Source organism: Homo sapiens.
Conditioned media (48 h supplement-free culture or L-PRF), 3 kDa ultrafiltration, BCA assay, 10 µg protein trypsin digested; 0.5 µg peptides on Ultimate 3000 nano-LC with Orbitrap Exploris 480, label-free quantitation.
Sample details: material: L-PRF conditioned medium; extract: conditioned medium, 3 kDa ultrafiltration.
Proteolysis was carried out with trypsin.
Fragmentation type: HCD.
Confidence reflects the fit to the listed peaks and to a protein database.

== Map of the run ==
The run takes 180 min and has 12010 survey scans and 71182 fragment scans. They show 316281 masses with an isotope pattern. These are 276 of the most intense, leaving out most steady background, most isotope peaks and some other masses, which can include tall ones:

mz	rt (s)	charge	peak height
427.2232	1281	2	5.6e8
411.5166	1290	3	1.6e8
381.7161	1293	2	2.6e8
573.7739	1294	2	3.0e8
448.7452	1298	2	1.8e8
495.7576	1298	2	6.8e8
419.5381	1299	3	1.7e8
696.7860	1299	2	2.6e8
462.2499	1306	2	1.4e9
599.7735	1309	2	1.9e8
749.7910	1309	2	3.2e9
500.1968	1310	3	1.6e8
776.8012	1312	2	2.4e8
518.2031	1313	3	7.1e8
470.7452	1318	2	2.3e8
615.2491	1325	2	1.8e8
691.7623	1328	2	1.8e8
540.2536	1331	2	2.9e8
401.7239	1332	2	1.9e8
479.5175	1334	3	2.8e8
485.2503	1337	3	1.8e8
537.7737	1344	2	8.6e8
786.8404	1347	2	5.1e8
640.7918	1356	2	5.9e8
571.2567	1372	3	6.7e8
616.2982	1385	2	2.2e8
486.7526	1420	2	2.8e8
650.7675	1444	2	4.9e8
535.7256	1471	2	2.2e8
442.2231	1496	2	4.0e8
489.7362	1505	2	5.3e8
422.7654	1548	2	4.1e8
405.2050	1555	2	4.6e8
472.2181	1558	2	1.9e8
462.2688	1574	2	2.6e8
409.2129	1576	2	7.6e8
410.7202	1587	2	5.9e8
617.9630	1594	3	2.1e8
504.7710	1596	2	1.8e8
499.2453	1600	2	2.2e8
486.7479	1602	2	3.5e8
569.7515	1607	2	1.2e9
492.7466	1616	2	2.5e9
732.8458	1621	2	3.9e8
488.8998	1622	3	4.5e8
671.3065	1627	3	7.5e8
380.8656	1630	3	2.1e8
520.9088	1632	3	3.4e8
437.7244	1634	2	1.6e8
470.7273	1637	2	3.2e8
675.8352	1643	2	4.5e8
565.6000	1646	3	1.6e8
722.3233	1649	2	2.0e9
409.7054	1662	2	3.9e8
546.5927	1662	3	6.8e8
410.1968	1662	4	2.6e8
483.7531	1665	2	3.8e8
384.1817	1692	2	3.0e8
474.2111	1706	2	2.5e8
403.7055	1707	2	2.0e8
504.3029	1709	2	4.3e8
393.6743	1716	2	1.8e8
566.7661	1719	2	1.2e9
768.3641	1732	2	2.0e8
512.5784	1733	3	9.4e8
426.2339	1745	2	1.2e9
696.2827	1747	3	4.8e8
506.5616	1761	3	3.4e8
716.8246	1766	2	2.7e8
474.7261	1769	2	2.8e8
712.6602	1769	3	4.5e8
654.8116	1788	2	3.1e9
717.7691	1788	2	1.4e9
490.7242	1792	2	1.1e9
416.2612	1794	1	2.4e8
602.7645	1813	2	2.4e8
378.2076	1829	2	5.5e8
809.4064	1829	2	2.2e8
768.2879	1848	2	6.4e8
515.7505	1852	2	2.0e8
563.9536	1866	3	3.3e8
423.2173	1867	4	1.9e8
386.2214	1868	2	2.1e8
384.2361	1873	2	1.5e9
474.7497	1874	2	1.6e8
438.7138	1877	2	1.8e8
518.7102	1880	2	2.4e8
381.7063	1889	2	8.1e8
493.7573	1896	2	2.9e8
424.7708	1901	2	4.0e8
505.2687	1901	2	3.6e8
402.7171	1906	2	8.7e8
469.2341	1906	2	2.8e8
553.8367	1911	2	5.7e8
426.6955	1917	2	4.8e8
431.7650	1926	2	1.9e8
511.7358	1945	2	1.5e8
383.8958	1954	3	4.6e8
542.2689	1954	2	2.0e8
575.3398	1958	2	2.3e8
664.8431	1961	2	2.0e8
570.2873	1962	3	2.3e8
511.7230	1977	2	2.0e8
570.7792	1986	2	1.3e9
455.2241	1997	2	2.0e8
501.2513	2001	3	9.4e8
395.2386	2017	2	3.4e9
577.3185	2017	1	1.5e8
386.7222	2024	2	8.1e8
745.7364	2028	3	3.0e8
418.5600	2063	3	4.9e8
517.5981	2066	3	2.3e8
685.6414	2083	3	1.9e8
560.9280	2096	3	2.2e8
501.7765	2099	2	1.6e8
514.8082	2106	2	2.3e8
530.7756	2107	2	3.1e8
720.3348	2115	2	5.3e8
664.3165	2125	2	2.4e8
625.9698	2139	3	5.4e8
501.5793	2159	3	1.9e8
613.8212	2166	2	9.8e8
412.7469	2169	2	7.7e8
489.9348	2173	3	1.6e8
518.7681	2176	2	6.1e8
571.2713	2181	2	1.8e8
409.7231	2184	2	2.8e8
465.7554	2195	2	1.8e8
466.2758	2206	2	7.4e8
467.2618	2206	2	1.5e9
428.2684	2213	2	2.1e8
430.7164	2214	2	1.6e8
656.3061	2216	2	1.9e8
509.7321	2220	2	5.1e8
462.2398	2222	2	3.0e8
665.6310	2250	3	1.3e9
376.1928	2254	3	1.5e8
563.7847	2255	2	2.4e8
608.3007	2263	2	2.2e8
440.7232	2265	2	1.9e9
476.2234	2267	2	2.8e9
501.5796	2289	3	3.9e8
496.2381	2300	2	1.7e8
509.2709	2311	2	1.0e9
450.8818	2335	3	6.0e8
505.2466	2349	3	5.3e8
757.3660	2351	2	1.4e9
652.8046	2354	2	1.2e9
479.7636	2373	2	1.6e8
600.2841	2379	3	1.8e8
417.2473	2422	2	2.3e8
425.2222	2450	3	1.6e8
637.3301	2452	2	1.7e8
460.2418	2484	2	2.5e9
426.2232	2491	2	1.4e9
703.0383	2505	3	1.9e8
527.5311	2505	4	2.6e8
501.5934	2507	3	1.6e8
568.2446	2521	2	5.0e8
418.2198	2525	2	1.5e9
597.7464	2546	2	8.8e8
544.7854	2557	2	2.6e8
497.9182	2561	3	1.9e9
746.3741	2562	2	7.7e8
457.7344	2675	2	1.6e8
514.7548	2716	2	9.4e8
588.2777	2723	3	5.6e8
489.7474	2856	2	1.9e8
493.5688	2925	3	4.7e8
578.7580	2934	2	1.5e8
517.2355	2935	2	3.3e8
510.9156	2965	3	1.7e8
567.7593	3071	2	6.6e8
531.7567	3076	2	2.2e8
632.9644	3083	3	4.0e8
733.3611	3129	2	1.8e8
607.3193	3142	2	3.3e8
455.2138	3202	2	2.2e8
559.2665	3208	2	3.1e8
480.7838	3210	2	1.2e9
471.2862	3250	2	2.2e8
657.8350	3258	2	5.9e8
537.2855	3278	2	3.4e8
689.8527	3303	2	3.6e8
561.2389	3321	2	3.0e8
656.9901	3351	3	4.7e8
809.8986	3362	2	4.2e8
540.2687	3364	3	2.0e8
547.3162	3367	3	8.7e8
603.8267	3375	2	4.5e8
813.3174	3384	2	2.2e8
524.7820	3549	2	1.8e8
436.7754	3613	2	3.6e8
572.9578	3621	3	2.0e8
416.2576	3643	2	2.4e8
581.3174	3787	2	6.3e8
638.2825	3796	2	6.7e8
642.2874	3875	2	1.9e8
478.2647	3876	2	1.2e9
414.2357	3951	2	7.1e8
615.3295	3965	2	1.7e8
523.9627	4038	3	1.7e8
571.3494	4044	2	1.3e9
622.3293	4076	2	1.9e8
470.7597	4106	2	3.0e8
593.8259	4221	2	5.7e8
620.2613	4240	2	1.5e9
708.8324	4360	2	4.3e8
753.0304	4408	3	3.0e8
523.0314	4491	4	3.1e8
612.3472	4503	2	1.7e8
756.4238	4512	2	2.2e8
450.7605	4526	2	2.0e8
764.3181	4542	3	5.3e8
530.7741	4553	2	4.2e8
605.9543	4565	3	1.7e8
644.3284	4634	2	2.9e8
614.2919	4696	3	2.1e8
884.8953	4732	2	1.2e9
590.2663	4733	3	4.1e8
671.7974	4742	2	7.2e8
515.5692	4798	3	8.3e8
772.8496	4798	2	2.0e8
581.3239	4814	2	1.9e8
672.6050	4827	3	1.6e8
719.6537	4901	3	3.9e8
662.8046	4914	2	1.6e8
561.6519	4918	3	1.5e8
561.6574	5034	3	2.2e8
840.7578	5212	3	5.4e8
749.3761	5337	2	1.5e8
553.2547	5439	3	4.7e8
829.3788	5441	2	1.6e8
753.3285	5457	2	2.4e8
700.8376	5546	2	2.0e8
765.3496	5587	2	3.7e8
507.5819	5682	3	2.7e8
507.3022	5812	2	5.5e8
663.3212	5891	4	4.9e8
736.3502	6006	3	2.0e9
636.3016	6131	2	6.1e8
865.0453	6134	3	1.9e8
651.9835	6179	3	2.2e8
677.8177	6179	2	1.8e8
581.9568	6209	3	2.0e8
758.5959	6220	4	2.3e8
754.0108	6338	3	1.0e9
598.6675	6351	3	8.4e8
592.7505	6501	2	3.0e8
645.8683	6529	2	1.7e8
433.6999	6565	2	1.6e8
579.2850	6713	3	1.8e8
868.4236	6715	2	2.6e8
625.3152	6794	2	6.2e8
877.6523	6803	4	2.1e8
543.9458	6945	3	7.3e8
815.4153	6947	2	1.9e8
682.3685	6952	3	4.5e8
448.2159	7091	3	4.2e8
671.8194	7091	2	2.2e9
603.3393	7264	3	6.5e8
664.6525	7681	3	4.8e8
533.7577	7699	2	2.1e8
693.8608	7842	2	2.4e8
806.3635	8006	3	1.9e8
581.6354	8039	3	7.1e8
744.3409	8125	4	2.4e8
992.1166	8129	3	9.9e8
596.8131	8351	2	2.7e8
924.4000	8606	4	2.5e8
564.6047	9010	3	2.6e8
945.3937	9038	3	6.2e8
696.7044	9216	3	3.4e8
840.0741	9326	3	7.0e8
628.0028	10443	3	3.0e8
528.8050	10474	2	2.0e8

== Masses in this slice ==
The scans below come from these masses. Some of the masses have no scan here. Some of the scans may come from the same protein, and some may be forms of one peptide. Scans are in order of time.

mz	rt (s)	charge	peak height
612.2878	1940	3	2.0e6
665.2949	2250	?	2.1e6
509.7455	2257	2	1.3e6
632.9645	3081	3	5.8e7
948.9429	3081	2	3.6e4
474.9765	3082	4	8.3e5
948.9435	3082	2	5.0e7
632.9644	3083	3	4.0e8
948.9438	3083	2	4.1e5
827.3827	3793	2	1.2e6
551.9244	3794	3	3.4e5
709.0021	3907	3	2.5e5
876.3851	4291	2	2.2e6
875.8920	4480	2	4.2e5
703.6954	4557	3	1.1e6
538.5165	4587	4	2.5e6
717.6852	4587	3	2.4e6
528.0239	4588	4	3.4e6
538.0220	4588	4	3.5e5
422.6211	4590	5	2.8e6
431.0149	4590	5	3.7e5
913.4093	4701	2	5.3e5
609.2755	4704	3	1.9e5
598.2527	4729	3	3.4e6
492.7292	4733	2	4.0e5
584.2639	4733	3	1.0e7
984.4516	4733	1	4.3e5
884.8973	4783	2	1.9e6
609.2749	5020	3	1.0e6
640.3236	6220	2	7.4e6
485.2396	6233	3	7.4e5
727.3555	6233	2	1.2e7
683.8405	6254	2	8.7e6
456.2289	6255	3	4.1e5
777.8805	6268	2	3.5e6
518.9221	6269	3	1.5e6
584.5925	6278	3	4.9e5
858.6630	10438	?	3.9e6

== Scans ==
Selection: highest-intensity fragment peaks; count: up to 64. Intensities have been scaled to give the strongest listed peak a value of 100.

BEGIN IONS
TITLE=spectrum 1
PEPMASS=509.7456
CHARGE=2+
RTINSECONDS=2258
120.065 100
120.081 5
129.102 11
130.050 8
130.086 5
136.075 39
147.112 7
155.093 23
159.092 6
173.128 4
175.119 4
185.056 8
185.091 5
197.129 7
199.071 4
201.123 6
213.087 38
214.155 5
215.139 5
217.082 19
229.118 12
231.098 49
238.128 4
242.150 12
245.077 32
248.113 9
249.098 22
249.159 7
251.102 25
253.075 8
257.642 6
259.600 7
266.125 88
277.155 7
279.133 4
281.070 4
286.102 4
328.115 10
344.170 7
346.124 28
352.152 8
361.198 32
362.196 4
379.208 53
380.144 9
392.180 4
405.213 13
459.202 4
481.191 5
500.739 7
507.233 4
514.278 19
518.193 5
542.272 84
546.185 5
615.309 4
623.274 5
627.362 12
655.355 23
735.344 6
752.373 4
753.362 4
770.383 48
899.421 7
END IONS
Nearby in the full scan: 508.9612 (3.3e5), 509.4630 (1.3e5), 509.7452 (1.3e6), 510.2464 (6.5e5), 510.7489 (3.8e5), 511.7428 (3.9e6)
Peak assignments: 120.065 y1, 753.362 y6, 266.125 b2, 379.208 b3, 542.272 b4, 655.355 b5, 770.383 b6, 899.421 b7, 231.098 y2-H2O, 346.124 y3-H2O, 248.113 b2-H2O, 249.098 b2-NH3, 361.198 b3-H2O, 752.373 b6-H2O, 238.128 a2, 514.278 a4, 627.362 a5, 500.739 prec-H2O^2+, 201.123 ID-CO internal, 214.155 QL-CO internal, 217.082 DE-CO internal, 229.118 ID internal, 242.150 QL internal, 245.077 DE internal, 249.159 LY-CO internal, 277.155 LY internal, 392.180 YID internal, 405.213 QLY internal, 136.075 imm Y
First choice: HQLYIDET (very strong, 99%)

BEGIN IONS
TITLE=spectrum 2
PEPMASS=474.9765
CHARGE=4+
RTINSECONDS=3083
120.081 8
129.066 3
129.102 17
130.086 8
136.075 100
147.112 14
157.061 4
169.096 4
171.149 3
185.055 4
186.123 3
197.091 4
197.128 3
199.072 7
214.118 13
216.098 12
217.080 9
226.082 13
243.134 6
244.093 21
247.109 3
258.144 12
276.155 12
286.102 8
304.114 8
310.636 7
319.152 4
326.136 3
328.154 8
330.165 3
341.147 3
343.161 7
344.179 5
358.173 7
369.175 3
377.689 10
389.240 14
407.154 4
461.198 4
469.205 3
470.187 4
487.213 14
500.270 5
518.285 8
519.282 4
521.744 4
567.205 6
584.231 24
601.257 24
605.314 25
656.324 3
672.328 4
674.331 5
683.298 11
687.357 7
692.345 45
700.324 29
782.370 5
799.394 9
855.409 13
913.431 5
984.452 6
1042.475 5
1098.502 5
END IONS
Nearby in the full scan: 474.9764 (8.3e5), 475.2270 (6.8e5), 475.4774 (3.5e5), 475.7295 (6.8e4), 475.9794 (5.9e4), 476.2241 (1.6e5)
Peak assignments: 147.112 y1, 276.155 y2, 389.240 y3, 518.285 y4, 605.314 y5, 692.345 y6, 855.409 y7, 984.452 y8, 1098.502 y9, 358.173 b3, 487.213 b4, 601.257 b5, 700.324 b6, 799.394 b7, 913.431 b8, 1042.475 b9, 521.744 b9^2+, 129.102 y1-H2O, 130.086 y1-NH3, 258.144 y2-H2O, 500.270 y4-H2O, 674.331 y6-H2O, 341.147 b3-NH3, 469.205 b4-H2O, 470.187 b4-NH3, 584.231 b5-NH3, 683.298 b6-NH3, 782.370 b7-NH3, 672.328 a6, 186.123 NV-CO internal, 199.072 SE-H2O internal, 214.118 NV internal, 216.098 NE-CO internal, 217.080 SE internal, 226.082 NE-H2O internal, 243.134 EL internal, 244.093 NE internal, 286.102 SSE-H2O internal, 304.114 SSE internal, 330.165 SEL internal, 343.161 ENV internal, 407.154 NEY internal, 136.075 imm Y
First choice: KDNENVVNEYSSELEK (very strong, 99%)

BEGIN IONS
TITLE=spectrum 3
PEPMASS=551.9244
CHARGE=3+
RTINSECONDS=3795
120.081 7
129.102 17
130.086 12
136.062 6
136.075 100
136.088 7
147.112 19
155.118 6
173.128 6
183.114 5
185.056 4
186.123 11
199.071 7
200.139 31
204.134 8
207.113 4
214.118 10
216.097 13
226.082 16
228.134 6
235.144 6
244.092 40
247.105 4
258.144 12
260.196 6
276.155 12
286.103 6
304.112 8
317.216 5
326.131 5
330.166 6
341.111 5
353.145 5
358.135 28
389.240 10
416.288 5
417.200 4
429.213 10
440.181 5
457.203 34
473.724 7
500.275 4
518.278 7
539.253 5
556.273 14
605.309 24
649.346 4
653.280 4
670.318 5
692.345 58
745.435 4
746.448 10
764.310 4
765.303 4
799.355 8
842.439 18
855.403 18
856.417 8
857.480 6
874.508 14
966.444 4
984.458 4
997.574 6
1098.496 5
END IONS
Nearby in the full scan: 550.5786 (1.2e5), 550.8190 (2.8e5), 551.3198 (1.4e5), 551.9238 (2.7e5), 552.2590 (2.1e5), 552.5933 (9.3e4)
Compared with scan 2, the neutral mass is about 243.13 Da lighter. The peaks in common include scan 2's y2, y3, y4, y5, y6, y7, y8 and y9. Moved by the same mass: that scan's b4 to 244.092 (b2 here), b5 to 358.135 (b3 here), b6 to 457.203 (b4 here), b7 to 556.273 (b5 here), b8 to 670.318 (b6 here).
Peak assignments: 147.112 y1, 276.155 y2, 389.240 y3, 518.278 y4, 605.309 y5, 692.345 y6, 855.403 y7, 984.458 y8, 1098.496 y9, 244.092 b2, 358.135 b3, 457.203 b4, 556.273 b5, 670.318 b6, 799.355 b7, 129.102 y1-H2O, 130.086 y1-NH3, 258.144 y2-H2O, 500.275 y4-H2O, 966.444 y8-H2O, 226.082 b2-H2O, 341.111 b3-NH3, 440.181 b4-NH3, 539.253 b5-NH3, 653.280 b6-NH3, 216.097 a2, 186.123 NV-CO internal, 214.118 NV internal, 286.103 SSE-H2O internal, 304.112 SSE internal, 330.166 SEL internal, 417.200 SSEL internal, 136.075 imm Y
First choice: NENVVNEYSSELEK (very strong, 99%)

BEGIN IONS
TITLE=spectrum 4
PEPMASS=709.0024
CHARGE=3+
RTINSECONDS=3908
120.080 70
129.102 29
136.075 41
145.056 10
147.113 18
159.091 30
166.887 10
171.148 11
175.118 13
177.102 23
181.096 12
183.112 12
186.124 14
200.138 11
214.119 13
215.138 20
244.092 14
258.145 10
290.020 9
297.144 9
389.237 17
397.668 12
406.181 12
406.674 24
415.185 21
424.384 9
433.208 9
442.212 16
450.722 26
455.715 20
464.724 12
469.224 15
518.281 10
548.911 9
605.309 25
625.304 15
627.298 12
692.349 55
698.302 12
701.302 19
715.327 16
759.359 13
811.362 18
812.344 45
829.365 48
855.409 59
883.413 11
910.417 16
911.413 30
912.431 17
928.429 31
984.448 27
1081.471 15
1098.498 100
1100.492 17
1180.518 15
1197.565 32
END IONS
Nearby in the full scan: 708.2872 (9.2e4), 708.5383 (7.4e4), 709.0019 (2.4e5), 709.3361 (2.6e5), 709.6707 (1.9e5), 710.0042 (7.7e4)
Against scan 2, this peptide measures about 228.11 Da heavier. Shared peaks include that scan's y1, y3, y4, y5, y6, y7, y8 and y9. Moved by the same mass: scan 2's b4 to 715.327 (b6 here), b5 to 829.365 (b7 here), b6 to 928.429 (b8 here).
Peak assignments: 147.113 y1, 389.237 y3, 518.281 y4, 605.309 y5, 692.349 y6, 855.409 y7, 984.448 y8, 1098.498 y9, 1197.565 y10, 715.327 b6, 829.365 b7, 415.185 b7^2+, 928.429 b8, 464.724 b8^2+, 129.102 y1-H2O, 258.145 y2-H2O, 1081.471 y9-NH3, 1180.518 y10-NH3, 698.302 b6-NH3, 811.362 b7-H2O, 812.344 b7-NH3, 406.181 b7-H2O^2+, 406.674 b7-NH3^2+, 910.417 b8-H2O, 911.413 b8-NH3, 455.715 b8-H2O^2+, 627.298 b11-NH3^2+, 200.138 a2, 186.124 NV-CO internal, 214.119 NV internal, 244.092 EN internal, 136.075 imm Y
First choice: QVKDN(deam)ENVVNEYSSELEK (weak, 55%); Q(deam)VKDNENVVNEYSSELEK (weak, 40%)
The peaks do not settle the modification site.

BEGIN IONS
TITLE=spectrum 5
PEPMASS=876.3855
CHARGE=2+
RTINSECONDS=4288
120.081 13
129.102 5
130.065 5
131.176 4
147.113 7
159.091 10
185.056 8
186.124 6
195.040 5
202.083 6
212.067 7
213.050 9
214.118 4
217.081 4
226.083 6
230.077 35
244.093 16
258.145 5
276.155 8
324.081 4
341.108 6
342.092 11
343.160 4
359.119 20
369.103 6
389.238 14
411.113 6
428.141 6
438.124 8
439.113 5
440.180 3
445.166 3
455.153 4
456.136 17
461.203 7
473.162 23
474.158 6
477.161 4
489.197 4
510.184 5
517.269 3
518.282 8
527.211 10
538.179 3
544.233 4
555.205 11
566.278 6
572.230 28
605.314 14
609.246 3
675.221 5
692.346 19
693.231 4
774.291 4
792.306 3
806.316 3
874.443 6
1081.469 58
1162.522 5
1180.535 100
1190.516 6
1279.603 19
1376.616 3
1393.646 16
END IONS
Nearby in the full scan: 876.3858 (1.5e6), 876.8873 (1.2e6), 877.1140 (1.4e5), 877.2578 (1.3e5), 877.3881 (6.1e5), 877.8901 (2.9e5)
Against scan 3, this peptide measures about 98.01 Da heavier. The peaks in common include scan 3's y1, y2, y3, y4, y5 and y6.
Peak assignments: 147.113 y1, 276.155 y2, 389.238 y3, 518.282 y4, 605.314 y5, 692.346 y6, 1081.469 y9, 1180.535 y10, 1279.603 y11, 1393.646 y12, 230.077 b2, 359.119 b3, 473.162 b4, 572.230 b5, 129.102 y1-H2O, 258.145 y2-H2O, 1162.522 y10-H2O, 1376.616 y12-NH3, 212.067 b2-H2O, 213.050 b2-NH3, 341.108 b3-H2O, 342.092 b3-NH3, 455.153 b4-H2O, 456.136 b4-NH3, 555.205 b5-NH3, 202.083 a2, 445.166 a4, 544.233 a5, 186.124 NV-CO internal, 214.118 NV internal, 217.081 SE internal, 226.083 NE-H2O internal, 244.093 NE internal, 343.160 ENV internal, 477.161 N(-nh3)EYS internal, 489.197 VN(-nh3)EY internal
First choice: DNENVVN(-nh3)EYSSELEK (moderate, 70%); none of these (very weak, 30%)

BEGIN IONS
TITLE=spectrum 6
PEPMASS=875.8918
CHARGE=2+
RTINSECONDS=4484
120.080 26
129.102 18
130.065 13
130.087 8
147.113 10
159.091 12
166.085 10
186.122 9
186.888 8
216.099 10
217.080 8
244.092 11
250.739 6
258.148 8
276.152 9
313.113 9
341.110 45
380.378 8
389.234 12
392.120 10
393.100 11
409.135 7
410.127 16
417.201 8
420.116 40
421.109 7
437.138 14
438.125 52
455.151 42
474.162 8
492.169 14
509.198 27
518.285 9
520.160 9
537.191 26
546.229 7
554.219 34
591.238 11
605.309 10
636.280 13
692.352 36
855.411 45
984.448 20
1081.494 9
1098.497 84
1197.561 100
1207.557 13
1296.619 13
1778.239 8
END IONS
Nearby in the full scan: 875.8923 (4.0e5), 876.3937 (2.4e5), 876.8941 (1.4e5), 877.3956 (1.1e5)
Relative to scan 3, the neutral mass is about 97.02 Da heavier. The peaks in common include that scan's y2, y3, y4, y5, y6, y7, y8 and y9. Shifted by that mass: that scan's b2 to 341.110 (b3 here), b3 to 455.151 (b4 here), b4 to 554.219 (b5 here).
Peak assignments: 147.113 y1, 276.152 y2, 389.234 y3, 518.285 y4, 605.309 y5, 692.352 y6, 855.411 y7, 984.448 y8, 1098.497 y9, 1197.561 y10, 1296.619 y11, 341.110 b3, 455.151 b4, 554.219 b5, 129.102 y1-H2O, 130.087 y1-NH3, 258.148 y2-H2O, 437.138 b4-H2O, 438.125 b4-NH3, 537.191 b5-NH3, 313.113 a3, 216.099 NE-CO internal, 217.080 SE internal, 244.092 NE internal
First choice: D(-h2o)NENVVNEYSSELEK (weak, 55%); DNE(-h2o)NVVNEYSSELEK (very weak, 30%)
The peaks do not settle the modification site.

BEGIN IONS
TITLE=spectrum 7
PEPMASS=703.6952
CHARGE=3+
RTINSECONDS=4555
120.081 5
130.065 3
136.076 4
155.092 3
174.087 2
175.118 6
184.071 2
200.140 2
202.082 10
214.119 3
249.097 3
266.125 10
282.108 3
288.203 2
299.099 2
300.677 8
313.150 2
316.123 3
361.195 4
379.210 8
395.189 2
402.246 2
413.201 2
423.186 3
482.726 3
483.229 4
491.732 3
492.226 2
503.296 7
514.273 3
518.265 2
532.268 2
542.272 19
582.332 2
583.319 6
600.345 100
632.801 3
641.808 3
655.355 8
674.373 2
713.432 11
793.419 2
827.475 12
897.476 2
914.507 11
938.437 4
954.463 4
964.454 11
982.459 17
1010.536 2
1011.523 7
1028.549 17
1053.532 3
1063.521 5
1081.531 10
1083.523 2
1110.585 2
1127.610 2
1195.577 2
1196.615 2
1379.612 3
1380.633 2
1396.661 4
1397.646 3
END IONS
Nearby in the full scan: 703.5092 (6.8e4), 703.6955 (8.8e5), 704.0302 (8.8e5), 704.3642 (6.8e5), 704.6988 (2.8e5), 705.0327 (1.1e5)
Peak assignments: 175.118 y1, 288.203 y2, 402.246 y3, 503.296 y4, 600.345 y5, 300.677 y5^2+, 713.432 y6, 827.475 y7, 914.507 y8, 1028.549 y9, 1127.610 y10, 266.125 b2, 379.210 b3, 542.272 b4, 655.355 b5, 982.459 b8, 491.732 b8^2+, 1081.531 b9, 1195.577 b10, 641.808 b11^2+, 1396.661 b12, 582.332 y5-H2O, 583.319 y5-NH3, 897.476 y8-NH3, 1010.536 y9-H2O, 1011.523 y9-NH3, 1110.585 y10-NH3, 249.097 b2-NH3, 361.195 b3-H2O, 964.454 b8-H2O, 482.726 b8-H2O^2+, 1063.521 b9-H2O, 532.268 b9-H2O^2+, 632.801 b11-H2O^2+, 1379.612 b12-NH3, 514.273 a4, 954.463 a8, 1053.532 a9, 174.087 NS-CO internal, 184.071 NS-H2O internal, 202.082 NS internal, 214.119 VN internal, 313.150 PTN internal, 316.123 NSN internal, 136.076 imm Y, 483.229 b8-H2O^2+ 13C
First choice: HQLYIDET(-h2o)VNSNIPTNLR (weak, 40%); HQLYID(-h2o)ETVNSNIPTNLR (very weak, 30%); HQLYIDE(-h2o)TVNSNIPTNLR (very weak, 15%)
The peaks do not settle the modification site.

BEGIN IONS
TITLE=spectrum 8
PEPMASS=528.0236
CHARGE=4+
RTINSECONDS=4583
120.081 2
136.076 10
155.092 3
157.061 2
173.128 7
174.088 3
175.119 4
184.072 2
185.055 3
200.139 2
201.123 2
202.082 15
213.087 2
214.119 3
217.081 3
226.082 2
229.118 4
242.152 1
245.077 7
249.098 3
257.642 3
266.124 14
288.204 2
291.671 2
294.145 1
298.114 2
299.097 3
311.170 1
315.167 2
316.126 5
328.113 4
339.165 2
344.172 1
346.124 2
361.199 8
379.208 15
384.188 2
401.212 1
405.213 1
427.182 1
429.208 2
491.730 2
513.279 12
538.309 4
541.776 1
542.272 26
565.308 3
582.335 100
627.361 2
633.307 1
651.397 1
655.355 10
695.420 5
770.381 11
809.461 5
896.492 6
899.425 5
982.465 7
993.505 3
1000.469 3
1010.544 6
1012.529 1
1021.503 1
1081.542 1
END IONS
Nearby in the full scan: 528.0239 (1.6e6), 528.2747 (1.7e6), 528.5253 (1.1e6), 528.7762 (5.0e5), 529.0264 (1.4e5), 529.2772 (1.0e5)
Against scan 1, this peptide measures about 1090.59 Da heavier. Recurring here: that scan's b2, b3, b4, b5, b6 and b7.
Peak assignments: 175.119 y1, 288.204 y2, 582.335 y5, 291.671 y5^2+, 695.420 y6, 809.461 y7, 896.492 y8, 1010.544 y9, 266.124 b2, 379.208 b3, 542.272 b4, 655.355 b5, 770.381 b6, 899.425 b7, 1000.469 b8, 565.308 y5-NH3, 993.505 y9-NH3, 249.098 b2-NH3, 361.199 b3-H2O, 982.465 b8-H2O, 491.730 b8-H2O^2+, 627.361 a5, 173.128 TV-CO internal, 174.088 NS-CO internal, 184.072 NS-H2O internal, 201.123 TV internal, 202.082 NS internal, 214.119 VN internal, 217.081 DE-CO internal, 229.118 ID internal, 242.152 QL internal, 245.077 DE internal, 298.114 NSN-H2O internal, 311.170 T(-h2o)NL internal, 315.167 TVN internal, 316.126 NSN internal, 328.113 DET-H2O internal, 346.124 DET internal, 405.213 QLY internal, 429.208 NSNI internal, 136.076 imm Y
First choice: HQLYIDETVNSNIPT(-h2o)NLR (strong, 85%); none of these (very weak, 15%)

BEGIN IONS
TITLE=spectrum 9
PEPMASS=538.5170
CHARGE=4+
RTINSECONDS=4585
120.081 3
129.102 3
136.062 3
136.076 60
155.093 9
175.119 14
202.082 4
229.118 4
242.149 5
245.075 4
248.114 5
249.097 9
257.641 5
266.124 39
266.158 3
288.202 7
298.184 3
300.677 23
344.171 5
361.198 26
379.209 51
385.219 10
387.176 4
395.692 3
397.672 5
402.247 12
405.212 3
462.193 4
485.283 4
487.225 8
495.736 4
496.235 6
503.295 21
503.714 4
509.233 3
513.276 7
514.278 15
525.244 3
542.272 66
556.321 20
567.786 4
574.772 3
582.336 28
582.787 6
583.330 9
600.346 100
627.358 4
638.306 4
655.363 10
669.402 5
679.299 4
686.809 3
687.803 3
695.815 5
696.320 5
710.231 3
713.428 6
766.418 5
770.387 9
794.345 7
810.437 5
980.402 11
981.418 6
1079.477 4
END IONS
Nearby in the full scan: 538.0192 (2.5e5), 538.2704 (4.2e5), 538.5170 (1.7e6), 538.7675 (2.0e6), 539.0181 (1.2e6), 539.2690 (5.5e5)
Against scan 8, this peptide measures about 41.97 Da heavier. The peaks in common include that scan's b2, b3, b4, b5, y1 and y2.
Peak assignments: 175.119 y1, 288.202 y2, 402.247 y3, 503.295 y4, 600.346 y5, 300.677 y5^2+, 713.428 y6, 266.124 b2, 379.209 b3, 542.272 b4, 655.363 b5, 794.345 b6, 397.672 b6^2+, 462.193 b7^2+, 385.219 y3-NH3, 485.283 y4-H2O, 582.336 y5-H2O, 583.330 y5-NH3, 810.437 y7-NH3, 248.114 b2-H2O, 249.097 b2-NH3, 361.198 b3-H2O, 525.244 b4-NH3, 503.714 b8-H2O^2+, 514.278 a4, 627.358 a5, 202.082 NS internal, 242.149 QL internal, 405.212 QLY internal, 136.076 imm Y
First choice: HQLYIDETVNSNIPTNLR + an aluminium ion in place of three protons (+23.958 Da) (site open) (strong, 90%)

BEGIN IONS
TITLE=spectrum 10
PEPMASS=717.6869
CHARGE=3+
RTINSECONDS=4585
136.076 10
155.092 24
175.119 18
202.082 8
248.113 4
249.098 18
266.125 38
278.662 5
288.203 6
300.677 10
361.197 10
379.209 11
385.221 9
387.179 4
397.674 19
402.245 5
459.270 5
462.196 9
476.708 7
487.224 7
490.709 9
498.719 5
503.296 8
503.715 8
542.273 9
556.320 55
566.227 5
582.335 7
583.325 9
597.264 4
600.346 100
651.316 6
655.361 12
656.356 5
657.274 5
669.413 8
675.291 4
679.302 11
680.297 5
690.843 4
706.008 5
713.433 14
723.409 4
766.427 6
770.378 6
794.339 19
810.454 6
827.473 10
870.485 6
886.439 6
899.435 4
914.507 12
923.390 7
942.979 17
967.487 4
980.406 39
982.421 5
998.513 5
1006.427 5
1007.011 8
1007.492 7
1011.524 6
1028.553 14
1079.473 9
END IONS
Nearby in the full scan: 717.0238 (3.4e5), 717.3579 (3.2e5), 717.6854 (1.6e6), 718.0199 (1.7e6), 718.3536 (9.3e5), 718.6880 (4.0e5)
The same neutral mass as scan 9, at another charge and at about the same time. A modification may sit on another residue here, which would move the fragments between the two sites. Recurring here: scan 9's b7^2+, y1, y2, y3, y4, y5, y5^2+ and y6.
Peak assignments: 175.119 y1, 288.203 y2, 402.245 y3, 503.296 y4, 600.346 y5, 300.677 y5^2+, 713.433 y6, 827.473 y7, 914.507 y8, 1028.553 y9, 1007.492 y17^2+, 266.125 b2, 379.209 b3, 542.273 b4, 655.361 b5, 770.378 b6, 923.390 b7, 462.196 b7^2+, 385.221 y3-NH3, 582.335 y5-H2O, 583.325 y5-NH3, 810.454 y7-NH3, 1011.524 y9-NH3, 248.113 b2-H2O, 249.098 b2-NH3, 361.197 b3-H2O, 1006.427 b8-H2O, 503.715 b8-H2O^2+, 202.082 NS internal, 136.076 imm Y
First choice: HQLYIDETVNSNIPTNLR, carrying an aluminium ion in place of three protons (+23.958 Da) at an undetermined site (strong, 90%)

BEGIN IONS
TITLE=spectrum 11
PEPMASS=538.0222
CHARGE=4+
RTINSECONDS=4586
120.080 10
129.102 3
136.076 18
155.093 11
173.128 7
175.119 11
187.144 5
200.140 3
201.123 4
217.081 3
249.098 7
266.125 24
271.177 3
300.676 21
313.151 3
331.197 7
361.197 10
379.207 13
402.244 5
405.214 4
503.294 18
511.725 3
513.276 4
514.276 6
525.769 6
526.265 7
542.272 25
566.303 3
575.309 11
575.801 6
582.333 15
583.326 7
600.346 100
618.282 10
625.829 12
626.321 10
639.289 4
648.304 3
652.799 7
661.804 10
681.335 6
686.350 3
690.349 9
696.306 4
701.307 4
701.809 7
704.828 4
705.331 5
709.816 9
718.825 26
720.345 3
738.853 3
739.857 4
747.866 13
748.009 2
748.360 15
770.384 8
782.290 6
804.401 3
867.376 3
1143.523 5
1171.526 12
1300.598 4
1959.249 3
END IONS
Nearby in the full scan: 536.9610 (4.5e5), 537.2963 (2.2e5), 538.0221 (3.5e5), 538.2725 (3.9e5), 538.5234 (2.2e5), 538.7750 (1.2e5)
Peak assignments: no ion series assigned
First choice: no confident match

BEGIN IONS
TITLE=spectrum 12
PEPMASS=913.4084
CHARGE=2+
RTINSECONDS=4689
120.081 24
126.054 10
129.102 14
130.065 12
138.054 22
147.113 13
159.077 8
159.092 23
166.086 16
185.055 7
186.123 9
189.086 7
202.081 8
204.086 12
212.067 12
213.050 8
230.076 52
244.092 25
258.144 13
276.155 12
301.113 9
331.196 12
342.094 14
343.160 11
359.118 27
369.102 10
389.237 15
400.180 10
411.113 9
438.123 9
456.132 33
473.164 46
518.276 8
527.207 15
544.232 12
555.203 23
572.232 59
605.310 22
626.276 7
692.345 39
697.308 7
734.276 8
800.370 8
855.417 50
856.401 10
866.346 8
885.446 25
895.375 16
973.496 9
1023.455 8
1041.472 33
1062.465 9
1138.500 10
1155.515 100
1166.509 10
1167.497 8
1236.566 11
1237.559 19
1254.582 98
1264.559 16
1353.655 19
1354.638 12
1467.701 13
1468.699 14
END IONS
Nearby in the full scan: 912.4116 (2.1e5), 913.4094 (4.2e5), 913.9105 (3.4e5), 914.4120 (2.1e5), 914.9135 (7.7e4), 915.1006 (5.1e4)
Relative to scan 2, this peptide measures about 71.07 Da lighter. Shared peaks include scan 2's y1, y2, y3, y4, y5, y6 and y7.
Peak assignments: 147.113 y1, 276.155 y2, 389.237 y3, 518.276 y4, 605.310 y5, 692.345 y6, 855.417 y7, 1041.472 y8, 1155.515 y9, 1254.582 y10, 1353.655 y11, 1467.701 y12, 230.076 b2, 359.118 b3, 473.164 b4, 572.232 b5, 129.102 y1-H2O, 258.144 y2-H2O, 1023.455 y8-H2O, 1138.500 y9-NH3, 1236.566 y10-H2O, 1237.559 y10-NH3, 212.067 b2-H2O, 213.050 b2-NH3, 342.094 b3-NH3, 456.132 b4-NH3, 555.203 b5-NH3, 202.081 a2, 544.232 a5, 244.092 NE internal, 301.113 NE(cam) internal, 343.160 ENV internal, 400.180 VNE(cam) internal, 1468.699 y12 13C
First choice: DNENVVNE(cam)YSSELEK (strong, 90%)

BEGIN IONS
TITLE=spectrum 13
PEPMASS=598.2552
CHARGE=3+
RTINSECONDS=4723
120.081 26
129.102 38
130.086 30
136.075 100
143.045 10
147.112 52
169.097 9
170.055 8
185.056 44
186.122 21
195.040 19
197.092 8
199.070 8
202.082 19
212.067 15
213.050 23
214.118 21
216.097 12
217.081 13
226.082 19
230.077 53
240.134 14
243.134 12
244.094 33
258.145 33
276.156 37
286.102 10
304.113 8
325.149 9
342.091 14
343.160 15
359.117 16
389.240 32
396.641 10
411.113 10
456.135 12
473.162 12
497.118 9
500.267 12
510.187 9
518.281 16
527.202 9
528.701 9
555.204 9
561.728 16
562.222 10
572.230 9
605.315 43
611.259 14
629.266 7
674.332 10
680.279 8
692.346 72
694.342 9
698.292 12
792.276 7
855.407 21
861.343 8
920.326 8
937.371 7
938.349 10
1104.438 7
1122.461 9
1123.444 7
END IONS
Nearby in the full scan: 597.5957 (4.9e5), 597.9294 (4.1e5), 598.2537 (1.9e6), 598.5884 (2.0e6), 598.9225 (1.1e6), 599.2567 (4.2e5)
Peak assignments: no ion series assigned
First choice: not identified

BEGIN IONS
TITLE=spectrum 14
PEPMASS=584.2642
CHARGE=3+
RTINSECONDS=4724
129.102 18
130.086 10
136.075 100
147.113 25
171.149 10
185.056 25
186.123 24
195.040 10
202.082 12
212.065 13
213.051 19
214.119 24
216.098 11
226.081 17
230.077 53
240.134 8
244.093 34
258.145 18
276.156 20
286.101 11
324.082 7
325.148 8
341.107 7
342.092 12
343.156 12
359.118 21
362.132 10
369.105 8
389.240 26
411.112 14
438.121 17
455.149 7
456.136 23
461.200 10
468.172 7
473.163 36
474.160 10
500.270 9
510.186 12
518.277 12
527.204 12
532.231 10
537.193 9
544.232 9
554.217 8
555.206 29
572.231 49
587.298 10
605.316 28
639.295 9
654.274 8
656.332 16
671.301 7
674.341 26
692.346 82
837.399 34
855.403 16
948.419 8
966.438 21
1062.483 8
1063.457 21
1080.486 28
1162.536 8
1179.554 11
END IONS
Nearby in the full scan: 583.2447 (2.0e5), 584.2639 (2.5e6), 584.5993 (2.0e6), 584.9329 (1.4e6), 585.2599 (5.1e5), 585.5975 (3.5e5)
Relative to scan 12, the neutral mass is about 75.03 Da lighter. Shared peaks include that scan's b5, y1, y2, y3, y4, y5, y6 and y7. Shifted by that mass: that scan's y8 to 966.438, y9 to 1080.486, y10 to 1179.554.
Peak assignments: 147.113 y1, 276.156 y2, 389.240 y3, 518.277 y4, 605.316 y5, 692.346 y6, 855.403 y7, 966.438 y8, 1080.486 y9, 1179.554 y10, 230.077 b2, 359.118 b3, 473.163 b4, 572.231 b5, 671.301 b6, 129.102 y1-H2O, 130.086 y1-NH3, 258.145 y2-H2O, 500.270 y4-H2O, 587.298 y5-H2O, 674.341 y6-H2O, 837.399 y7-H2O, 948.419 y8-H2O, 1062.483 y9-H2O, 1063.457 y9-NH3, 532.231 y9-NH3^2+, 1162.536 y10-NH3, 212.065 b2-H2O, 213.051 b2-NH3, 341.107 b3-H2O, 342.092 b3-NH3, 455.149 b4-H2O, 456.136 b4-NH3, 554.217 b5-H2O, 555.206 b5-NH3, 654.274 b6-NH3, 202.082 a2, 544.232 a5, 186.123 NV-CO internal, 214.119 NV internal, 216.098 NE-CO internal, 226.081 NE(-h2o) internal, 244.093 NE internal, 325.148 VNE(-h2o) internal, 362.132 E(-h2o)YS internal, 136.075 imm Y
First choice: DNENVVNE(-h2o)YSSELEK (moderate, 70%); DNENVVNEYS(-h2o)SELEK (very weak, 15%); none of these (very weak, 15%)
The peaks do not settle the modification site.

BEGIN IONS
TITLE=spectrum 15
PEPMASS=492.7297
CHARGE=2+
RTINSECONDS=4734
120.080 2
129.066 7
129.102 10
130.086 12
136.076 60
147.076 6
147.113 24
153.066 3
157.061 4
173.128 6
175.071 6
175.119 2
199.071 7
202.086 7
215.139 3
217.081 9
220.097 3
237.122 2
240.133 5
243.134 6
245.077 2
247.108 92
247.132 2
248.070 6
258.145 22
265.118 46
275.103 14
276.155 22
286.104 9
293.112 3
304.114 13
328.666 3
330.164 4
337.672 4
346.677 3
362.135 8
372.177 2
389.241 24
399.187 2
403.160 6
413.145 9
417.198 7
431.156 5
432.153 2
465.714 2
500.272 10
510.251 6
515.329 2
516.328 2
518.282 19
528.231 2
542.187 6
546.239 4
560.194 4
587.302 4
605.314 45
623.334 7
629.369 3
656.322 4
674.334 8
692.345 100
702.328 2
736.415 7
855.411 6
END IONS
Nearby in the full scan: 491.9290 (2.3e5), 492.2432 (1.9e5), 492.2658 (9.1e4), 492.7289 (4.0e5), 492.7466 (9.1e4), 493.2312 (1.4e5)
Compared with scan 3, the neutral mass is about 669.31 Da lighter. The peaks in common include that scan's y1, y2, y3, y4, y5, y6 and y7.
Peak assignments: 147.113 y1, 276.155 y2, 389.241 y3, 518.282 y4, 605.314 y5, 692.345 y6, 346.677 y6^2+, 855.411 y7, 293.112 b2, 129.102 y1-H2O, 130.086 y1-NH3, 258.145 y2-H2O, 500.272 y4-H2O, 587.302 y5-H2O, 674.334 y6-H2O, 337.672 y6-H2O^2+, 275.103 b2-H2O, 362.135 b3-H2O, 265.118 a2, 147.076 SS-CO internal, 157.061 SS-H2O internal, 175.071 SS internal, 199.071 SE-H2O internal, 215.139 EL-CO internal, 217.081 SE internal, 243.134 EL internal, 286.104 SSE-H2O internal, 304.114 SSE internal, 330.164 SEL internal, 372.177 ELE internal, 417.198 SSEL internal, 136.076 imm Y
First choice: EYSSELEK (very strong, 99%)

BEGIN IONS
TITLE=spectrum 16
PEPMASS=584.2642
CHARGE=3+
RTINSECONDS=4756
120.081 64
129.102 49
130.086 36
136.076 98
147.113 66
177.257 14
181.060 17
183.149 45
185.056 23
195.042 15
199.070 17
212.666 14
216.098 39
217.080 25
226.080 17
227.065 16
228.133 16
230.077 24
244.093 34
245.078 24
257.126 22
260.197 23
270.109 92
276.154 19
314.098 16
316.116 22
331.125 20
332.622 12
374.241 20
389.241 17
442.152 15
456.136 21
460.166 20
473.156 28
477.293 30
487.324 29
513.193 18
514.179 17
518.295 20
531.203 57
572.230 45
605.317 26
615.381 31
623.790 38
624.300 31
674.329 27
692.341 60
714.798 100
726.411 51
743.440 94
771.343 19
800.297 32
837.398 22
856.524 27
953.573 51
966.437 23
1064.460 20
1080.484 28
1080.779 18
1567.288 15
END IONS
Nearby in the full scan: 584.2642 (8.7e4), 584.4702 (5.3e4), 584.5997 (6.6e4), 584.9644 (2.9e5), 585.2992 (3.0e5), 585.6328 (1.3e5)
Peak assignments: 147.113 y1, 276.154 y2, 389.241 y3, 605.317 y5, 674.329 y6, 837.398 y7, 966.437 y8, 1080.484 y9, 230.077 b2, 473.156 b4, 572.230 b5, 129.102 y1-H2O, 130.086 y1-NH3, 456.136 b4-NH3, 331.125 a3, 136.076 imm Y
First choice: DNENVVNEYS(-h2o)SELEK (weak, 45%); DNENVVNE(-h2o)YSSELEK (very weak, 25%); none of these (very weak, 30%)
The peaks do not settle the modification site.

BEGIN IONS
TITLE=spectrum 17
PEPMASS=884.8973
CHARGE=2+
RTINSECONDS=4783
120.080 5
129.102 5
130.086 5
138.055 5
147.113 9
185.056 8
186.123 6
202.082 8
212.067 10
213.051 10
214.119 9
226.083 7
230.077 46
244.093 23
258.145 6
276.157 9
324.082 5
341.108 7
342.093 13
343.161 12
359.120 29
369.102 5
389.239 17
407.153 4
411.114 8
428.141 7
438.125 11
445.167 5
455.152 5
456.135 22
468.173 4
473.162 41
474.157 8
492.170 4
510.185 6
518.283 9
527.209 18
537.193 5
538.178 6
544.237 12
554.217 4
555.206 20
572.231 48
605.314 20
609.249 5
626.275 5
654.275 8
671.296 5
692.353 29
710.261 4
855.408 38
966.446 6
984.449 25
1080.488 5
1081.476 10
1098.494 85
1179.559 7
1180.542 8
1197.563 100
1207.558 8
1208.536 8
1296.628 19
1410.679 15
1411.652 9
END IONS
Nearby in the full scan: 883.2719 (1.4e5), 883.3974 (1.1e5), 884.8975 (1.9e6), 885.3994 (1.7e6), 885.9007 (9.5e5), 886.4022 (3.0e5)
Relative to scan 12, this peptide measures about 57.02 Da lighter. Recurring here: that scan's b5, y1, y2, y3, y4, y5, y6 and y7. Shifted by that mass: that scan's y8 to 984.449, y9 to 1098.494, y10 to 1197.563, y11 to 1296.628, y12 to 1410.679.
Peak assignments: 147.113 y1, 276.157 y2, 389.239 y3, 518.283 y4, 605.314 y5, 692.353 y6, 855.408 y7, 984.449 y8, 1098.494 y9, 1197.563 y10, 1296.628 y11, 1410.679 y12, 230.077 b2, 359.120 b3, 473.162 b4, 572.231 b5, 671.296 b6, 129.102 y1-H2O, 130.086 y1-NH3, 258.145 y2-H2O, 966.446 y8-H2O, 1080.488 y9-H2O, 1081.476 y9-NH3, 1179.559 y10-H2O, 1180.542 y10-NH3, 212.067 b2-H2O, 213.051 b2-NH3, 341.108 b3-H2O, 342.093 b3-NH3, 455.152 b4-H2O, 456.135 b4-NH3, 554.217 b5-H2O, 555.206 b5-NH3, 654.275 b6-NH3, 202.082 a2, 445.167 a4, 544.237 a5, 186.123 NV-CO internal, 214.119 NV internal, 226.083 NE-H2O internal, 244.093 NE internal, 343.161 ENV internal, 407.153 NEY internal
First choice: DNENVVNEYSSELEK (very strong, 99%)

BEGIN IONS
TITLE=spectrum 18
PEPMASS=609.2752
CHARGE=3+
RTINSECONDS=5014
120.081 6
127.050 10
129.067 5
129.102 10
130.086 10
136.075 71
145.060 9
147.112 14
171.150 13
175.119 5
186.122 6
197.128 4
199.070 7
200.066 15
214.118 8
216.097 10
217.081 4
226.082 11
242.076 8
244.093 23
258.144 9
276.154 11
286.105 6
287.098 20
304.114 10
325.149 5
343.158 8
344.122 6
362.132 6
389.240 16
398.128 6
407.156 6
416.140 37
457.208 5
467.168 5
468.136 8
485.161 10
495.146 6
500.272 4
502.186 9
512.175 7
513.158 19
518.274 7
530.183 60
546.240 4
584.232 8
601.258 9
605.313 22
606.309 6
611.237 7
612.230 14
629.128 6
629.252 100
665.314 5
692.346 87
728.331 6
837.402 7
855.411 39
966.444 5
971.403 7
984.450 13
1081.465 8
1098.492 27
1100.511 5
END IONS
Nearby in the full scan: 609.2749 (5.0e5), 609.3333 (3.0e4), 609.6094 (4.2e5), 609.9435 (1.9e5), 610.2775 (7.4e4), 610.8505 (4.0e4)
The same neutral mass as scan 12, in a different charge state, but 5 min later. A modification may sit on another residue here, which would move the fragments between the two sites. Shared peaks include scan 12's y1, y2, y3, y4, y5, y6 and y7.
Peak assignments: 147.112 y1, 276.154 y2, 389.240 y3, 518.274 y4, 605.313 y5, 692.346 y6, 855.411 y7, 984.450 y8, 1098.492 y9, 287.098 b2, 416.140 b3, 530.183 b4, 629.252 b5, 971.403 b8, 129.102 y1-H2O, 130.086 y1-NH3, 258.144 y2-H2O, 500.272 y4-H2O, 837.402 y7-H2O, 966.444 y8-H2O, 1081.465 y9-NH3, 398.128 b3-H2O, 512.175 b4-H2O, 513.158 b4-NH3, 611.237 b5-H2O, 612.230 b5-NH3, 145.060 a1, 502.186 a4, 601.258 a5, 186.122 NV-CO internal, 199.070 SE-H2O internal, 214.118 NV internal, 216.097 NE-CO internal, 217.081 SE internal, 226.082 NE-H2O internal, 244.093 NE internal, 286.105 SSE-H2O internal, 304.114 SSE internal, 325.149 ENV-H2O internal, 343.158 ENV internal, 407.156 NEY internal, 136.075 imm Y
First choice: (cam)-DNENVVNEYSSELEK (moderate, 65%); D(cam)NENVVNEYSSELEK (very weak, 5%); none of these (very weak, 30%)
The peaks do not settle the modification site.

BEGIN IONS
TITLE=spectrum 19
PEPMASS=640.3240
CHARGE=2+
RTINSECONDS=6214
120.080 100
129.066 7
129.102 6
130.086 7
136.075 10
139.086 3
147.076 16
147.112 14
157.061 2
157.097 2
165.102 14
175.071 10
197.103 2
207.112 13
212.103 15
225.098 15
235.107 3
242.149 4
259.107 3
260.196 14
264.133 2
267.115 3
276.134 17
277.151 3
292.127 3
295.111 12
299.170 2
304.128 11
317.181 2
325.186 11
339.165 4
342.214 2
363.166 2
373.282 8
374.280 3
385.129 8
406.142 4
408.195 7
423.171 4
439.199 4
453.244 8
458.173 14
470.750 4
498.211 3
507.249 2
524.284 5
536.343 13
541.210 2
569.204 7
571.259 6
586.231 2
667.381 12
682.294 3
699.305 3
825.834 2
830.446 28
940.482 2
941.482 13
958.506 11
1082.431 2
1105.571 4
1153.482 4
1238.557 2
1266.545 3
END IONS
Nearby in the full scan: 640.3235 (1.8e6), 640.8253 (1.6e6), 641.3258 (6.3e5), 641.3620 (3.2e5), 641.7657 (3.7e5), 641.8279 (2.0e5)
Peak assignments: 147.112 y1, 260.196 y2, 373.282 y3, 536.343 y4, 667.381 y5, 830.446 y6, 958.506 y7, 1105.571 y8, 175.071 b2, 129.102 y1-H2O, 130.086 y1-NH3, 941.482 y7-NH3, 157.061 b2-H2O, 304.128 b3-H2O, 147.076 a2, 207.112 SF-CO internal, 235.107 SF internal, 264.133 QY-CO internal, 267.115 YM-CO internal, 276.134 FQ internal, 292.127 QY internal, 295.111 YM internal, 363.166 SFQ internal, 408.195 MYL internal, 423.171 QYM internal, 439.199 FQY internal, 458.173 YMY internal, 571.259 YMYL internal, 586.231 QYMY internal, 120.080 imm F, 136.075 imm Y
First choice: SSFQYMYLLK (very strong, 99%)

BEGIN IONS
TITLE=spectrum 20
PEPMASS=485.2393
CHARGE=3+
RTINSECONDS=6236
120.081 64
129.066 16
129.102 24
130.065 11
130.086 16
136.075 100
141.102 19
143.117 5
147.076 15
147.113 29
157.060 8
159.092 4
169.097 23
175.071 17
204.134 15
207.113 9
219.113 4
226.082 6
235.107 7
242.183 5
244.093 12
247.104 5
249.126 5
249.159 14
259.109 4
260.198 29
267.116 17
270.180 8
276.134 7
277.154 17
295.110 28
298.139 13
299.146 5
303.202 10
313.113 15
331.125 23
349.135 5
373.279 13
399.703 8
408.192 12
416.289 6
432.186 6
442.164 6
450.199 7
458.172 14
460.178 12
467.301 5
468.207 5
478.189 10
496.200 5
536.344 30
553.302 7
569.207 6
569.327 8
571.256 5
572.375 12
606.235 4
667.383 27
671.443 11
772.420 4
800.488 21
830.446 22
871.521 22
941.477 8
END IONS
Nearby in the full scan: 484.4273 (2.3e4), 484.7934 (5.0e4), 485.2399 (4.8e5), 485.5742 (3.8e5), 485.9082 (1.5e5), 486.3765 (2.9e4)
Relative to scan 19, this peptide measures about 174.06 Da heavier. The peaks in common include that scan's b2, y1, y2, y3, y4, y5 and y6.
Peak assignments: 147.113 y1, 260.198 y2, 373.279 y3, 536.344 y4, 667.383 y5, 830.446 y6, 175.071 b2, 349.135 b4, 496.200 b5, 129.102 y1-H2O, 130.086 y1-NH3, 941.477 y7-NH3, 157.060 b2-H2O, 244.093 b3-H2O, 331.125 b4-H2O, 478.189 b5-H2O, 147.076 a2, 468.207 a5, 207.113 SF-CO internal, 235.107 SF internal, 249.159 YL-CO internal, 267.116 YM-CO internal, 276.134 FQ internal, 277.154 YL internal, 295.110 YM internal, 408.192 MYL internal, 450.199 SSFQ internal, 458.172 YMY internal, 571.256 YMYL internal, 120.081 imm F, 136.075 imm Y
First choice: SSSSFQYMYLLK (very strong, 99%)

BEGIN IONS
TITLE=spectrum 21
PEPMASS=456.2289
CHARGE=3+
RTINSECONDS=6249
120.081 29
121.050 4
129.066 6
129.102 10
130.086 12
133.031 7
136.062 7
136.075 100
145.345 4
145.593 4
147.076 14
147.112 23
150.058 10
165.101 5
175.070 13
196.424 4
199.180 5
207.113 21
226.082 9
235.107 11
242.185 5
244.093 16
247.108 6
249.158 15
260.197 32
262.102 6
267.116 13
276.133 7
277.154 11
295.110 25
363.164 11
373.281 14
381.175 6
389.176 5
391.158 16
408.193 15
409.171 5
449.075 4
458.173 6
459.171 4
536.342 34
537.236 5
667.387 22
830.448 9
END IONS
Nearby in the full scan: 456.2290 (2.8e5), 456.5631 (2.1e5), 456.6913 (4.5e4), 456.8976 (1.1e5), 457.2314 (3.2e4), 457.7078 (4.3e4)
Relative to scan 20, the neutral mass is about 87.03 Da lighter. The peaks in common include that scan's b2, y1, y2, y3, y4, y5 and y6. Shifted by that mass: scan 20's b4 to 262.102 (b3 here), b5 to 409.171 (b4 here).
Peak assignments: 147.112 y1, 260.197 y2, 373.281 y3, 536.342 y4, 667.387 y5, 830.448 y6, 175.070 b2, 262.102 b3, 409.171 b4, 537.236 b5, 129.102 y1-H2O, 130.086 y1-NH3, 242.185 y2-H2O, 244.093 b3-H2O, 391.158 b4-H2O, 147.076 a2, 381.175 a4, 207.113 SF-CO internal, 235.107 SF internal, 249.158 YL-CO internal, 267.116 YM-CO internal, 276.133 FQ internal, 277.154 YL internal, 295.110 YM internal, 363.164 SFQ internal, 408.193 MYL internal, 458.173 YMY internal, 120.081 imm F, 136.075 imm Y
First choice: SSSFQYMYLLK (very strong, 99%)

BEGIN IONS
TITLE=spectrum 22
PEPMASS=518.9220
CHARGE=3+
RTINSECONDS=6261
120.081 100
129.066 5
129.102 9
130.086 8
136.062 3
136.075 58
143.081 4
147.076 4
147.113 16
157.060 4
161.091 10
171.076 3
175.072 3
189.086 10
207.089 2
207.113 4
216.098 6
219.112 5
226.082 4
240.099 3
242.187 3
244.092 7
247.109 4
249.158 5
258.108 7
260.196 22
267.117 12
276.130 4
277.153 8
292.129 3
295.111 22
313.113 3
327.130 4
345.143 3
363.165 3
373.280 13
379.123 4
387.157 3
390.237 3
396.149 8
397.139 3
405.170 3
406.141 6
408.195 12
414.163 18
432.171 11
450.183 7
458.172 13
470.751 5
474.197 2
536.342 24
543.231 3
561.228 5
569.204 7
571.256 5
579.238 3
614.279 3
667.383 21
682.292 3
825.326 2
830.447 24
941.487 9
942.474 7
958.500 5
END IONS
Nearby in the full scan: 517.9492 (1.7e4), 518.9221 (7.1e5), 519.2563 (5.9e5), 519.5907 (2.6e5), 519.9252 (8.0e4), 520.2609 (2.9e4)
Relative to scan 20, this peptide measures about 101.05 Da heavier. Shared peaks include that scan's y1, y2, y3, y4, y5 and y6. Shifted by that mass: that scan's b4 to 450.183 (b5 here).
Peak assignments: 147.113 y1, 260.196 y2, 373.280 y3, 536.342 y4, 667.383 y5, 830.447 y6, 958.500 y7, 189.086 b2, 450.183 b5, 129.102 y1-H2O, 130.086 y1-NH3, 242.187 y2-H2O, 941.487 y7-NH3, 171.076 b2-H2O, 258.108 b3-H2O, 345.143 b4-H2O, 432.171 b5-H2O, 579.238 b6-H2O, 161.091 a2, 147.076 SS-CO internal, 157.060 SS-H2O internal, 175.072 SS internal, 249.158 YL-CO internal, 267.117 YM-CO internal, 277.153 YL internal, 292.129 QY internal, 295.111 YM internal, 363.165 SFQ internal, 390.237 YLL internal, 408.195 MYL internal, 458.172 YMY internal, 571.256 YMYL internal, 120.081 imm F, 136.075 imm Y
First choice: TSSSSFQYMYLLK (very strong, 99%)

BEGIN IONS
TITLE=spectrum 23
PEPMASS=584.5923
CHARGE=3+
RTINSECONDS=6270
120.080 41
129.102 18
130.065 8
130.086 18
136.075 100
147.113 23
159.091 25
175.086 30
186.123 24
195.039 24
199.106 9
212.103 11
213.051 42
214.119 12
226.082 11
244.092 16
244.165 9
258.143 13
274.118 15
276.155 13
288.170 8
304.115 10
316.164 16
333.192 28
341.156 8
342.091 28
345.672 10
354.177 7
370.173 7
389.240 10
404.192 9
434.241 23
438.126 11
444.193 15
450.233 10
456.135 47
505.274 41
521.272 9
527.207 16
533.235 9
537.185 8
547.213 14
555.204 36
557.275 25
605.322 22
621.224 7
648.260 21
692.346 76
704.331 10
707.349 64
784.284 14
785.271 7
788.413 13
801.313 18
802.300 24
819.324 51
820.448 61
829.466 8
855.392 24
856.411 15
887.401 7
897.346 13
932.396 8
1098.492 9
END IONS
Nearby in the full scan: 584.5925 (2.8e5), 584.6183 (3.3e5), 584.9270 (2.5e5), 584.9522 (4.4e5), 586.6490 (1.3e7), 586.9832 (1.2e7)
Compared with scan 17, the neutral mass is about 17.02 Da lighter. The peaks in common include that scan's y1, y2, y3, y6 and y9. Moved by the same mass: scan 17's b2 to 213.051, b3 to 342.091, b4 to 456.135, b5 to 555.204.
Peak assignments: 147.113 y1, 276.155 y2, 389.240 y3, 692.346 y6, 1098.492 y9, 213.051 b2, 342.091 b3, 456.135 b4, 555.204 b5, 129.102 y1-H2O, 130.086 y1-NH3, 258.143 y2-H2O, 195.039 b2-H2O, 438.126 b4-H2O, 527.207 a5, 304.115 SSE internal, 136.075 imm Y
First choice: DN(-nh3)ENVVNEYSSELEK (moderate, 70%); none of these (very weak, 30%)

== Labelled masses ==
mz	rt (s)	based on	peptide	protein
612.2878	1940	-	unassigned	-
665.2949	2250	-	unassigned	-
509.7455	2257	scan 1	HQLYIDET	FGB
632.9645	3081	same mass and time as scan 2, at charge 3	KDNENVVNEYSSELEK	FGB
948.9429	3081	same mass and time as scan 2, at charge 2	KDNENVVNEYSSELEK	FGB
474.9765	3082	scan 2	KDNENVVNEYSSELEK	FGB
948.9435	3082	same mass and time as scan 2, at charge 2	KDNENVVNEYSSELEK	FGB
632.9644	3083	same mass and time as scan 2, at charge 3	KDNENVVNEYSSELEK	FGB
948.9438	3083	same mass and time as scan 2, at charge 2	KDNENVVNEYSSELEK	FGB
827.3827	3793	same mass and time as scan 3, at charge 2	NENVVNEYSSELEK	FGB
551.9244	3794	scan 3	NENVVNEYSSELEK	FGB
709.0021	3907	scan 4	QVKDN(deam)ENVVNEYSSELEK (site uncertain)	FGB
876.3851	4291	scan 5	DNENVVN(-nh3)EYSSELEK (uncertain)	FGB, if the peptide is right
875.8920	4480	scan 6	D(-h2o)NENVVNEYSSELEK (site uncertain)	FGB
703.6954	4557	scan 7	HQLYIDET(-h2o)VNSNIPTNLR (site uncertain)	FGB
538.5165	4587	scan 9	HQLYIDETVNSNIPTNLR with an aluminium ion in place of three protons (+23.958 Da); the site is not settled	FGB
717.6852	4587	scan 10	HQLYIDETVNSNIPTNLR, carrying an aluminium ion in place of three protons (+23.958 Da) at an undetermined site	FGB
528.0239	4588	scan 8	HQLYIDETVNSNIPT(-h2o)NLR	FGB
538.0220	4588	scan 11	unassigned	-
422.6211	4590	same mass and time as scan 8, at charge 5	HQLYIDETVNSNIPT(-h2o)NLR	FGB
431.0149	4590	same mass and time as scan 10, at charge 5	HQLYIDETVNSNIPTNLR, carrying an aluminium ion in place of three protons (+23.958 Da) at an undetermined site	FGB
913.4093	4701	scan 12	DNENVVNE(cam)YSSELEK	FGB
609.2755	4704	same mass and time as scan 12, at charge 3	DNENVVNE(cam)YSSELEK	FGB
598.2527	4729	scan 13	unassigned	-
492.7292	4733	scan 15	EYSSELEK	FGB
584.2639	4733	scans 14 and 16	DNENVVNE(-h2o)YSSELEK (site uncertain)	FGB
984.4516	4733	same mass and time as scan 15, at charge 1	EYSSELEK	FGB
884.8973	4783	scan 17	DNENVVNEYSSELEK	FGB
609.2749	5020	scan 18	(cam)-DNENVVNEYSSELEK (uncertain)	FGB, if the peptide is right
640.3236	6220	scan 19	SSFQYMYLLK	FGB
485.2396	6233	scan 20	SSSSFQYMYLLK	FGB
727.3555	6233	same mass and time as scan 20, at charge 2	SSSSFQYMYLLK	FGB
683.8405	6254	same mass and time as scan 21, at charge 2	SSSFQYMYLLK	FGB
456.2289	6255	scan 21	SSSFQYMYLLK	FGB
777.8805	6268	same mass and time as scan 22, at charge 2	TSSSSFQYMYLLK	FGB
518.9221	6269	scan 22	TSSSSFQYMYLLK	FGB
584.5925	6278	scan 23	DN(-nh3)ENVVNEYSSELEK (uncertain)	FGB, if the peptide is right
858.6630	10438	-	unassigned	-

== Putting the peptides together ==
- Scans 1, 2, 3, 4, 6, 7, 8, 9, 10, 12, 14, 15, 17, 19, 20, 21 and 22: 11 peptides of Fibrinogen beta chain (FGB, P02675). These scans cover residues 140-152 and 161-196 of its 491 residues. Scans 5, 16, 18 and 23 may belong here too.